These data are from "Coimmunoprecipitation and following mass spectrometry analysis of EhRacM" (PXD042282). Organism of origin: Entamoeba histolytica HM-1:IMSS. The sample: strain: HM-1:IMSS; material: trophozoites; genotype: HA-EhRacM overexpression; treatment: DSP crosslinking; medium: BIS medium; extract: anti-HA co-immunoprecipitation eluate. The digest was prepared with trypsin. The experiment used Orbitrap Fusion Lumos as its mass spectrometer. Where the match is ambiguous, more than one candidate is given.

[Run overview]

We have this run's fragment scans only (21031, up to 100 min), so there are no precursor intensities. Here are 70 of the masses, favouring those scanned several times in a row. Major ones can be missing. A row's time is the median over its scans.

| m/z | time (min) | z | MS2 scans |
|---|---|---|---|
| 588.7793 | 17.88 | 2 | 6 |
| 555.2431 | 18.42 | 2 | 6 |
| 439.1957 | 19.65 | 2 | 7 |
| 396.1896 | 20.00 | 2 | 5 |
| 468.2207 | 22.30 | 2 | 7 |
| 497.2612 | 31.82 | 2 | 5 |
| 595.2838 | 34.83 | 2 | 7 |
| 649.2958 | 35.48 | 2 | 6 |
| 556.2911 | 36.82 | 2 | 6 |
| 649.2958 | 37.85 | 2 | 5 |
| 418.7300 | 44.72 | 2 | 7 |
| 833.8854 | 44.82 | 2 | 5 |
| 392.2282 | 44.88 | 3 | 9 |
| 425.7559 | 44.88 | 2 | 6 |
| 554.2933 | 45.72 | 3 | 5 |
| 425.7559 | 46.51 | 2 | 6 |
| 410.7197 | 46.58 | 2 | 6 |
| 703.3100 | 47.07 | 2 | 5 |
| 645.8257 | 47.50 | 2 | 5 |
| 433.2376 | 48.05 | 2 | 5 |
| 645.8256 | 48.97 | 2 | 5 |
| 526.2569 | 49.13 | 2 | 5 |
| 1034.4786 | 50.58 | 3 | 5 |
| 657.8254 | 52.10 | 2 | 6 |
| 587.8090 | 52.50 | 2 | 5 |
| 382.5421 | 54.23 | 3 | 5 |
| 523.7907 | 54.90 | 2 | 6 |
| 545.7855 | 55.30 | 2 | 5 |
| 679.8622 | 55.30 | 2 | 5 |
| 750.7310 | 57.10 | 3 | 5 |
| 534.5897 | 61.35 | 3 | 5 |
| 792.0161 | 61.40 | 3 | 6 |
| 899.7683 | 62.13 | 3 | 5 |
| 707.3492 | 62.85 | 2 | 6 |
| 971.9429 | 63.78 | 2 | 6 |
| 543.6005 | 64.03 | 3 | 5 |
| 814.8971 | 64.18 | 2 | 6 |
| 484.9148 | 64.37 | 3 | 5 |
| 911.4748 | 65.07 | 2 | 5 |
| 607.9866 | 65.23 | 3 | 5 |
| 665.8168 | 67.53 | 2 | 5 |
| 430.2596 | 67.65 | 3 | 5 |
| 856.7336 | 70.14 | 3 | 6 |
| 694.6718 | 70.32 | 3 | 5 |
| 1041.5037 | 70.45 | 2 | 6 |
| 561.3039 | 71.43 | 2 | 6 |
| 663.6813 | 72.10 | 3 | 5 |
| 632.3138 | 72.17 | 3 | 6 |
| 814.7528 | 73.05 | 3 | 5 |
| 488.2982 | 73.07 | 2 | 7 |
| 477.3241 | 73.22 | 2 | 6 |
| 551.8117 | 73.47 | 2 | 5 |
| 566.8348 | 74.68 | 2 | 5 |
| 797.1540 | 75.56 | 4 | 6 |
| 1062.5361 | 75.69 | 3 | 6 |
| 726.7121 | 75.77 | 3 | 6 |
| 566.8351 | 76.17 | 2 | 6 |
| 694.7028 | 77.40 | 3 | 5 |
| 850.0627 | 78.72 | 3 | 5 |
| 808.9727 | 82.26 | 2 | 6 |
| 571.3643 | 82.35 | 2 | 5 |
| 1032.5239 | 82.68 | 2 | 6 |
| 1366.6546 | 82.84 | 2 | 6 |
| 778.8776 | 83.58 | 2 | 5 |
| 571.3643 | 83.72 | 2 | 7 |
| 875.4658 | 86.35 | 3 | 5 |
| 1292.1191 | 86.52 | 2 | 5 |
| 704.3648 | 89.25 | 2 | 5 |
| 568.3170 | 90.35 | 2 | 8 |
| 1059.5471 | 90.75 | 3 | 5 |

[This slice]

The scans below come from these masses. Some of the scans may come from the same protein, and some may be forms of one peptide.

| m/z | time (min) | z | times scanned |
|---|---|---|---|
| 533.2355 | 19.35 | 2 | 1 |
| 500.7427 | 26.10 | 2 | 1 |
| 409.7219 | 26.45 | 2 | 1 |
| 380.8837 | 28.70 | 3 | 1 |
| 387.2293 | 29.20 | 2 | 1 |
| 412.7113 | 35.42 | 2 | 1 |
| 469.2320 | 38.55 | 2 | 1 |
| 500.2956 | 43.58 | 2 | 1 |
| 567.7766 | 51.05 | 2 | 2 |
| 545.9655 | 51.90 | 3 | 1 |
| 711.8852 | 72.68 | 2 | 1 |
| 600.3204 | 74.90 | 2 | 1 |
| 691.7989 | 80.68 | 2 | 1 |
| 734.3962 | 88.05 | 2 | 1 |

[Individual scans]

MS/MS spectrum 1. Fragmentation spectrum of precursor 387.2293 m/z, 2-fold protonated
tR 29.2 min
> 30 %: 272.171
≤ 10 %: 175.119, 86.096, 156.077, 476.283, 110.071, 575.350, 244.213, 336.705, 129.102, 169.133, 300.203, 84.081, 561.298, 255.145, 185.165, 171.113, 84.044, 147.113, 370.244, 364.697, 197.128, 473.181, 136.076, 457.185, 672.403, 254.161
Peptide call: TPVSTLR (confidence 0.99)
Assignments: 175.119 [y1] | 86.096 [immonium L/I] | 476.283 [y4] | 575.350 [y5] | 336.705 [y6(2+)] | 171.113 [a2] | 672.403 [y6]

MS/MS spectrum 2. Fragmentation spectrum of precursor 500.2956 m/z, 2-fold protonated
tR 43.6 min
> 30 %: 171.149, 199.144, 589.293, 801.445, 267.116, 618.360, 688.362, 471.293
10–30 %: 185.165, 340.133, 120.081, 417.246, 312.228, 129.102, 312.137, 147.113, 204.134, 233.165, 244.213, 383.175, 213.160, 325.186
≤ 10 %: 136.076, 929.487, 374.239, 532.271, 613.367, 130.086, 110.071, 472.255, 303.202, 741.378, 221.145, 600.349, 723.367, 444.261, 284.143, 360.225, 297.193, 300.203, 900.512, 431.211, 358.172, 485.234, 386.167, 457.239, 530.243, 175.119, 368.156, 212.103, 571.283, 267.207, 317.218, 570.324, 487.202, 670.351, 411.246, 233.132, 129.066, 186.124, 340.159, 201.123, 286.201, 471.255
Peptide call: VVLVGDGGVGK (confidence 0.99)
Assignments: 171.149 [a2] | 199.144 [b2] | 589.293 [y7] | 801.445 [y9] | 688.362 [y8] | 185.165 [internal VL-CO] | 417.246 [y5] | 312.228 [b3] | 129.102 [y1-H2O] | 147.113 [y1] | 204.134 [y2] | 213.160 [internal VL] | 532.271 [y6] | 130.086 [y1-NH3] | 303.202 [y3] | 360.225 [y4] | 900.512 [y10] | 571.283 [y7-H2O] | 670.351 [y8-H2O] | 186.124 [y2-H2O]

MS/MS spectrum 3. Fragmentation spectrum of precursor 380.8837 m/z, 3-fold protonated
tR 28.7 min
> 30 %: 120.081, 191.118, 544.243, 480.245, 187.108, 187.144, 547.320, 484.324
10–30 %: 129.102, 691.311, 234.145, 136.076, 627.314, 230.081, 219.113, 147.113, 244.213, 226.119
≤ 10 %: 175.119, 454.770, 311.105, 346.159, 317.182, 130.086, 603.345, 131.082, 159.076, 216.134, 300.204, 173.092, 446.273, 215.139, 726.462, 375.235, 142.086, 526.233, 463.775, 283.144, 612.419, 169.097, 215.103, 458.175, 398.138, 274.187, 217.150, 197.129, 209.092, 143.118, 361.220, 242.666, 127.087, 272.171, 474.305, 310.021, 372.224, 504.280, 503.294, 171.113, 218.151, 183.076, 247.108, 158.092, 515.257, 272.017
Peptide call: DVEANKPIVR (confidence 0.90)
Assignments: 187.108 [a2] | 484.324 [y4] | 175.119 [y1] | 454.770 [y8-H2O(2+)] | 726.462 [y6] | 463.775 [y8(2+)] | 612.419 [y5] | 215.103 [b2] | 274.187 [y2] | 242.666 [y4(2+)] | 158.092 [y1-NH3]

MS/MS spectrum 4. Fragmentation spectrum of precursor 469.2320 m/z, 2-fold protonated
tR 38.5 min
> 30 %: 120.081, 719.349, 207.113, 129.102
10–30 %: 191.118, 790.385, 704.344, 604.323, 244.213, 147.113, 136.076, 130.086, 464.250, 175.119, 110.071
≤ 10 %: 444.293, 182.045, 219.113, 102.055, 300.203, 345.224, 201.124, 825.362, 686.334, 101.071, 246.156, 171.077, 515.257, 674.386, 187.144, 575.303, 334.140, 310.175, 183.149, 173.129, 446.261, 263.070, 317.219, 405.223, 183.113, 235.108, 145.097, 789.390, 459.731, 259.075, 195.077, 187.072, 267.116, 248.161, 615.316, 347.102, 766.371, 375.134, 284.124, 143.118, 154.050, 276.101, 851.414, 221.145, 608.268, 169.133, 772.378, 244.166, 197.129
Peptide call: FADC[Carbamidomethyl]VVAR (confidence 0.99)
Assignments: 120.081 [immonium F] | 719.349 [y6] | 191.118 [a2] | 790.385 [y7] | 604.323 [y5] | 175.119 [y1] | 444.293 [y4] | 219.113 [b2] | 345.224 [y3] | 246.156 [y2] | 334.140 [b3] | 187.072 [internal AD] | 347.102 [internal ADC[Carbamidomethyl]] | 375.134 [internal DC[Carbamidomethyl]V] | 772.378 [y7-H2O]

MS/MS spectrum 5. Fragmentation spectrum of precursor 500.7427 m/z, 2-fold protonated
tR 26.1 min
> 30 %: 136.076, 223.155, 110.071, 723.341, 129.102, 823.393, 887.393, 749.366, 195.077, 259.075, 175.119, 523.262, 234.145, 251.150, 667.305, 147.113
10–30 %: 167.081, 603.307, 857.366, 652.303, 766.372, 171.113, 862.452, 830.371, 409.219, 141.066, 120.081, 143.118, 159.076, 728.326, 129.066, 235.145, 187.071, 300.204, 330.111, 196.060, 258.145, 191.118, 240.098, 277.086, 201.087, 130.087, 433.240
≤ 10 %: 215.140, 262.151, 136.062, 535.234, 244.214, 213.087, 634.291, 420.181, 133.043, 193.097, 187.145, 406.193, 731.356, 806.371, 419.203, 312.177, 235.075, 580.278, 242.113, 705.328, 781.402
Peptide call: LGYSM[Oxidation]SAQK (confidence 0.99)
Assignments: 136.076 [immonium Y] | 129.102 [y1-H2O] | 823.393 [y8-CH4SO] | 887.393 [y8] | 667.305 [y6] | 147.113 [y1] | 603.307 [y6-CH4SO] | 171.113 [b2] | 830.371 [y7] | 143.118 [a2] | 258.145 [y2-NH3] | 130.087 [y1-NH3] | 433.240 [y4] | 580.278 [y5]
Probably co-isolated: HITLEGDSK, 2+, precursor 500.26. Ions: 234.145 [y2] | 251.150 [b2] | 406.193 [y4] | 535.234 [y5] | 749.366 [y7] | 766.372 [b7] | 862.452 [y8]

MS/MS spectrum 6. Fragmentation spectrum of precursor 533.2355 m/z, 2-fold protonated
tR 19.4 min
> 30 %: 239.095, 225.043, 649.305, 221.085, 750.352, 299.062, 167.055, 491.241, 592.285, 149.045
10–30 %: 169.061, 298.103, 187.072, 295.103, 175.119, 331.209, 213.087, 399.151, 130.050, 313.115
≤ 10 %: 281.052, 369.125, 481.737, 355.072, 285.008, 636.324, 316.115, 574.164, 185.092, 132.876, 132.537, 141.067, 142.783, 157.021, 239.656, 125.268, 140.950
Peptide call: EGETGTC[Carbamidomethyl]GVR (confidence 0.99)
Assignments: 649.305 [y6] | 750.352 [y7] | 491.241 [y4] | 592.285 [y5] | 169.061 [b2-H2O] | 298.103 [b3-H2O] | 187.072 [b2] | 175.119 [y1] | 331.209 [y3] | 399.151 [b4-H2O] | 316.115 [b3]

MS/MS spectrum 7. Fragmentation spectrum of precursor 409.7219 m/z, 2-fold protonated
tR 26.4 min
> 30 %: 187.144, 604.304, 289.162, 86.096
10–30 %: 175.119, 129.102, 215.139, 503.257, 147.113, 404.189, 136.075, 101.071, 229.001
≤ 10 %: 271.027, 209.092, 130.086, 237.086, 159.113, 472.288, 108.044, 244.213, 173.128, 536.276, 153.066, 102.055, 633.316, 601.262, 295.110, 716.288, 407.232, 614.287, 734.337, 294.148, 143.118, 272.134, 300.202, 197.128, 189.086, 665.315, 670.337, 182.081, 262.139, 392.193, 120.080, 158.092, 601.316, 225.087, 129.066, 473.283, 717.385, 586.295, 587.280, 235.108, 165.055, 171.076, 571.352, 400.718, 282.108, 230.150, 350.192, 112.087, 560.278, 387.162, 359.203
Peptide call: TLTVDNR (confidence 0.99)
Assignments: 187.144 [a2] | 604.304 [y5] | 289.162 [y2] | 86.096 [immonium L/I] | 175.119 [y1] | 215.139 [b2] | 503.257 [y4] | 404.189 [y3] | 272.134 [y2-NH3] | 197.128 [b2-H2O] | 158.092 [y1-NH3] | 717.385 [y6] | 586.295 [y5-H2O] | 587.280 [y5-NH3] | 400.718 [parent-H2O(2+)] | 350.192 [y6-H2O(2+)] | 112.087 [immonium R-NH3] | 387.162 [y3-NH3]

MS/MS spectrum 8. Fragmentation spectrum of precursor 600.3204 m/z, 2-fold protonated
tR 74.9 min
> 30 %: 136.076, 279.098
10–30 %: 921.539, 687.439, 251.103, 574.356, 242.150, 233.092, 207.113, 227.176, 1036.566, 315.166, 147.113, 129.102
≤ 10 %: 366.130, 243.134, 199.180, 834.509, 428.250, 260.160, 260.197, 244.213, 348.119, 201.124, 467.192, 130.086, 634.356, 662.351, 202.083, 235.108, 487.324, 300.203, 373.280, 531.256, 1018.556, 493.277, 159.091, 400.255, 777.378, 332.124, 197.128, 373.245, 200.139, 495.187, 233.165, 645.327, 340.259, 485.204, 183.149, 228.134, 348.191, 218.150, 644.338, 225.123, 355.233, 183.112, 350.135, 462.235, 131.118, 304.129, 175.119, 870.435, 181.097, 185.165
Peptide call: YDSFISNLIK (confidence 0.99)
Assignments: 136.076 [immonium Y] | 279.098 [b2] | 921.539 [y8] | 687.439 [y6] | 251.103 [a2] | 574.356 [y5] | 207.113 [internal SF-CO] | 227.176 [internal LI] | 1036.566 [y9] | 315.166 [internal ISN] | 147.113 [y1] | 129.102 [y1-H2O] | 366.130 [b3] | 199.180 [internal LI-CO] | 834.509 [y7] | 428.250 [internal ISNL] | 260.197 [y2] | 348.119 [b3-H2O] | 201.124 [internal IS] | 130.086 [y1-NH3] | 202.083 [internal SN] | 235.108 [internal SF] | 487.324 [y4] | 373.280 [y3] | 1018.556 [y9-H2O] | 332.124 [internal DSF-H2O] | 200.139 [internal NL-CO] | 495.187 [b4-H2O] | 228.134 [internal NL] | 348.191 [internal SFI] | 183.112 [internal IS-H2O] | 350.135 [internal DSF] | 462.235 [internal FISN]

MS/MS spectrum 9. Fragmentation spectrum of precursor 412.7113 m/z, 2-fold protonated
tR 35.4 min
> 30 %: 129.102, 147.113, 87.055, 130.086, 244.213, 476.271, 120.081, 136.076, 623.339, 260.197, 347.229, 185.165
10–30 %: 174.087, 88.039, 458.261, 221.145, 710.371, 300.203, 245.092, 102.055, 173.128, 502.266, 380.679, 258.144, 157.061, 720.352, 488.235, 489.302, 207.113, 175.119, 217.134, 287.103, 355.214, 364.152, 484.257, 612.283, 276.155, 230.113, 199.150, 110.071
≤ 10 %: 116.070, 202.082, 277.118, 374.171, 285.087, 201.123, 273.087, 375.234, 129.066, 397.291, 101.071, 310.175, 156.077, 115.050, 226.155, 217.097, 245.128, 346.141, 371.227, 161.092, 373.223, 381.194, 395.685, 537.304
Peptide call: NSFESIK (confidence 0.98)
Assignments: 129.102 [y1-H2O] | 147.113 [y1] | 87.055 [a1] | 130.086 [y1-NH3] | 476.271 [y4] | 120.081 [immonium F] | 623.339 [y5] | 260.197 [y2] | 347.229 [y3] | 174.087 [a2] | 458.261 [y4-H2O] | 710.371 [y6] | 102.055 [immonium E] | 364.152 [internal SFE] | 202.082 [b2] | 346.141 [internal SFE-H2O]

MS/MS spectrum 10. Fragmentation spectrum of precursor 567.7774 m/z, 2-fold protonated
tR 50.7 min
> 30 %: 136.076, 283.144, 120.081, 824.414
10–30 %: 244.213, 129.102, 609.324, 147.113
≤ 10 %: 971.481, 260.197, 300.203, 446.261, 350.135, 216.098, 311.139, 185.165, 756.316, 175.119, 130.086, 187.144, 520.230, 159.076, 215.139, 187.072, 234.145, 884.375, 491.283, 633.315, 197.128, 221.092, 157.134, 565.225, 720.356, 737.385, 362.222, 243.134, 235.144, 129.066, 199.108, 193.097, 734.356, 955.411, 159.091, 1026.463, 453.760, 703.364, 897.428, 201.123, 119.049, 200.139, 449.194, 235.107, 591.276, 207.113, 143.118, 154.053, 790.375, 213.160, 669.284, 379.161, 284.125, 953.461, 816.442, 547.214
Peptide call: YFSQYGELK (confidence 0.99)
Assignments: 136.076 [immonium Y] | 283.144 [a2] | 120.081 [immonium F] | 824.414 [y7] | 129.102 [y1-H2O] | 609.324 [y5] | 147.113 [y1] | 971.481 [y8] | 260.197 [y2] | 446.261 [y4] | 350.135 [internal YGE] | 216.098 [internal SQ] | 311.139 [b2] | 130.086 [y1-NH3] | 159.076 [internal GE-CO] | 215.139 [internal EL-CO] | 187.072 [internal GE] | 221.092 [internal YG] | 720.356 [y6-NH3] | 737.385 [y6] | 243.134 [internal EL] | 193.097 [internal YG-CO] | 235.107 [internal FS] | 207.113 [internal FS-CO] | 379.161 [internal SQY]
Probably co-isolated: QIANHLEYTLAC[Carbamidomethyl]NR, 3+, precursor 568.28. Ions: 175.119 [y1] | 449.194 [y3] | 520.230 [y4] | 633.315 [y5] | 734.356 [y6] | 897.428 [y7] | 1026.463 [y8]

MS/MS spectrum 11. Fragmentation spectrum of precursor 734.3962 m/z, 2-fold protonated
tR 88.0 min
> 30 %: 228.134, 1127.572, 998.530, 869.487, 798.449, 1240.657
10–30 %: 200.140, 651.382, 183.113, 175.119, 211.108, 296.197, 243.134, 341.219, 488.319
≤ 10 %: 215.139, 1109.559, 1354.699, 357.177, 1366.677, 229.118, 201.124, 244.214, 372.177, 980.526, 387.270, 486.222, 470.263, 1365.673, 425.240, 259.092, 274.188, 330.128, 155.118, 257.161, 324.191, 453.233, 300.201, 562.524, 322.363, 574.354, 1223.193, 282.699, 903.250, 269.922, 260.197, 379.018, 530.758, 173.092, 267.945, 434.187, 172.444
Peptide call: LNIEEAFYTLVR (confidence 0.99)
Assignments: 228.134 [b2] | 1127.572 [y9] | 998.530 [y8] | 869.487 [y7] | 798.449 [y6] | 1240.657 [y10] | 200.140 [a2] | 651.382 [y5] | 175.119 [y1] | 211.108 [b2-NH3] | 243.134 [internal IE] | 341.219 [b3] | 488.319 [y4] | 215.139 [internal TL] | 1109.559 [y9-H2O] | 1354.699 [y11] | 357.177 [internal NIE] | 372.177 [internal IEE] | 980.526 [y8-H2O] | 387.270 [y3] | 486.222 [internal NIEE] | 470.263 [b4] | 259.092 [internal EE] | 274.188 [y2] | 330.128 [internal EEA] | 257.161 [y2-NH3] | 324.191 [b3-NH3] | 453.233 [b4-NH3]

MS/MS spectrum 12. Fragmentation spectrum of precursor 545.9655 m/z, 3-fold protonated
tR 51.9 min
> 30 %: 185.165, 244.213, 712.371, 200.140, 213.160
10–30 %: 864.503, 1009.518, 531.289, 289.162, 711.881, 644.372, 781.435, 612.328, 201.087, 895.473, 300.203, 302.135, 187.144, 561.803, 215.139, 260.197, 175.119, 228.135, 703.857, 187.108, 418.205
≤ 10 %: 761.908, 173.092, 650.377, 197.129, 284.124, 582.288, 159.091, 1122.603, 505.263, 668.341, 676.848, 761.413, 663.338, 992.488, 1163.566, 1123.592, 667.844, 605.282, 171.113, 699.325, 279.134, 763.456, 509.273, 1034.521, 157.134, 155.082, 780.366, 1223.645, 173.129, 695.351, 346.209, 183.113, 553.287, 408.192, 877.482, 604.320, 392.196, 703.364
Peptide call: IVAETLNNHILENR (confidence 0.99)
Assignments: 185.165 [a2] | 712.371 [y12(2+)] | 200.140 [internal LN-CO] | 213.160 [b2] | 1009.518 [y8] | 531.289 [y4] | 289.162 [y2] | 644.372 [y5] | 781.435 [y6] | 612.328 [y10(2+)] | 201.087 [internal AE] | 895.473 [y7] | 302.135 [internal AET] | 187.144 [internal TL-CO] | 561.803 [y9(2+)] | 215.139 [internal TL] | 175.119 [y1] | 228.135 [internal LN] | 703.857 [y12-NH3(2+)] | 418.205 [y3] | 761.908 [y13(2+)] | 173.092 [internal AE-CO] | 197.129 [internal TL-H2O] | 284.124 [internal AET-H2O] | 1122.603 [y9] | 505.263 [y8(2+)] | 668.341 [y11-NH3(2+)] | 676.848 [y11(2+)] | 992.488 [y8-NH3] | 667.844 [y11-H2O(2+)] | 171.113 [internal VA] | 1223.645 [y10] | 553.287 [y9-NH3(2+)] | 703.364 [y12-H2O(2+)]

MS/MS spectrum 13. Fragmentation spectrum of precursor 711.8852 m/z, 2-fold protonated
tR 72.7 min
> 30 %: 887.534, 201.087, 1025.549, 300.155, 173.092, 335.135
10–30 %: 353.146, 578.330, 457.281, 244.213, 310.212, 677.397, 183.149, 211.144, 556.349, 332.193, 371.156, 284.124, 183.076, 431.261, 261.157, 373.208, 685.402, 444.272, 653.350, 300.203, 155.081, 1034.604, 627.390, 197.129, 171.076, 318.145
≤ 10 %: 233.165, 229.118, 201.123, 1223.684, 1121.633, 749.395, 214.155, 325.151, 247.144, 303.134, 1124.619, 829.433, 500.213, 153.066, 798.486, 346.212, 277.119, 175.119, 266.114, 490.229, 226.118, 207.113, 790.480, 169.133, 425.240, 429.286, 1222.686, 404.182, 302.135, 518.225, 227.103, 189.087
Peptide call: EATSFPIVFVANK (confidence 0.99)
Assignments: 887.534 [y8] | 201.087 [b2] | 173.092 [a2] | 578.330 [y5] | 457.281 [internal FPIV] | 310.212 [internal PIV] | 677.397 [y6] | 183.149 [internal PI-CO] | 211.144 [internal PI] | 556.349 [internal PIVFV] | 332.193 [y3] | 371.156 [b4-H2O] | 284.124 [b3-H2O] | 183.076 [b2-H2O] | 431.261 [y4] | 261.157 [y2] | 444.272 [y8(2+)] | 1034.604 [y9] | 627.390 [internal PIVFVA] | 171.076 [internal TS-H2O] | 1121.633 [y10] | 247.144 [internal VF] | 346.212 [internal VFV] | 790.480 [y7] | 1222.686 [y11] | 302.135 [b3] | 518.225 [b5-H2O] | 189.087 [internal TS]

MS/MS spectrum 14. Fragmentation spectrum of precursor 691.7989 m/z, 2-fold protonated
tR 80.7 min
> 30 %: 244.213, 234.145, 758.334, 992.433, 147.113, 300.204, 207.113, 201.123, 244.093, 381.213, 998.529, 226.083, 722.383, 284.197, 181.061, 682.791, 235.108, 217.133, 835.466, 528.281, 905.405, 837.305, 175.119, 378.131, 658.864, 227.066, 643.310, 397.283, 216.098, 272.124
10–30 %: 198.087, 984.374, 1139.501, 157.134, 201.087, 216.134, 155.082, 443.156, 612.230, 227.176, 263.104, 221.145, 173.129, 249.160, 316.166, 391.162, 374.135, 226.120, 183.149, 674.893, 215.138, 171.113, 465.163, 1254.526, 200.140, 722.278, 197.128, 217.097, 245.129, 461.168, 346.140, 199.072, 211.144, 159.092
Peptide call: QDFSFDDFFSK (confidence 0.99)
Assignments: 234.145 [y2] | 758.334 [y6] | 992.433 [y8] | 147.113 [y1] | 207.113 [internal FS-CO] | 244.093 [b2] | 381.213 [y3] | 226.083 [b2-H2O] | 682.791 [parent-H2O(2+)] | 235.108 [internal FS] | 528.281 [y4] | 905.405 [y7] | 837.305 [b7-H2O] | 378.131 [internal FDD] | 227.066 [b2-NH3] | 643.310 [y5] | 216.098 [a2] | 984.374 [b8-H2O] | 1139.501 [y9] | 216.134 [y2-H2O] | 263.104 [internal DF] | 391.162 [b3] | 374.135 [b3-NH3] | 465.163 [internal SFDD] | 1254.526 [y10] | 722.278 [b6-H2O] | 217.097 [internal FS-H2O] | 461.168 [b4-NH3]

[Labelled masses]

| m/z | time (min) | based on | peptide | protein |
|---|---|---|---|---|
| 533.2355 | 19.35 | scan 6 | EGETGTC[Carbamidomethyl]GVR | Radical SAM domain protein (C4LZZ7) |
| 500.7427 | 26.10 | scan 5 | LGYSM[Oxidation]SAQK | Radical SAM domain protein (C4LZZ7) |
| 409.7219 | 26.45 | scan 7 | TLTVDNR | small monomeric GTPase (B1N354) |
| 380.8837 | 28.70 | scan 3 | DVEANKPIVR | Nucleolar phosphoprotein Nopp34, putative (C4LU58) |
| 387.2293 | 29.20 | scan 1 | TPVSTLR | Radical SAM domain protein (C4LZZ7) |
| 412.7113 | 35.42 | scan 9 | NSFESIK | small monomeric GTPase (B1N354) |
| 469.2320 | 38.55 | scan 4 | FADC[Carbamidomethyl]VVAR | Nucleolar phosphoprotein Nopp34, putative (C4LU58) |
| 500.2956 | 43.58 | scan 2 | VVLVGDGGVGK | small monomeric GTPase (B1N354) |
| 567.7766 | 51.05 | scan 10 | YFSQYGELK | Nucleolar phosphoprotein Nopp34, putative (C4LU58) |
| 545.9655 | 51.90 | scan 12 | IVAETLNNHILENR | Nucleolar phosphoprotein Nopp34, putative (C4LU58) |
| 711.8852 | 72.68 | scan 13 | EATSFPIVFVANK | small monomeric GTPase (B1N354) |
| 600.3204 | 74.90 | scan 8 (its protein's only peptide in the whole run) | YDSFISNLIK | Uncharacterized protein (C4LVQ4) (rests on one peptide) |
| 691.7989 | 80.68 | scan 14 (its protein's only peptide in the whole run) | QDFSFDDFFSK | Uncharacterized protein (C4M5H0) (rests on one peptide) |
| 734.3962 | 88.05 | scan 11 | LNIEEAFYTLVR | small monomeric GTPase (B1N354) |

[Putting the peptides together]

- Scans 1, 5 and 6: 3 peptides of Radical SAM domain protein (EHI_065810, C4LZZ7). These scans cover residues 32-41, 119-127 and 278-284 of its 351 residues.
- Scans 2, 7, 9, 11 and 13: 5 peptides of small monomeric GTPase (EHI_124520, B1N354). These scans cover residues 13-23, 50-56, 95-101, 112-124 and 158-169 of its 200 residues.
- Scans 3, 4, 10 and 12: 4 peptides of Nucleolar phosphoprotein Nopp34, putative (EHI_068680, C4LU58). These scans cover residues 15-24, 40-48 and 68-89 of its 153 residues.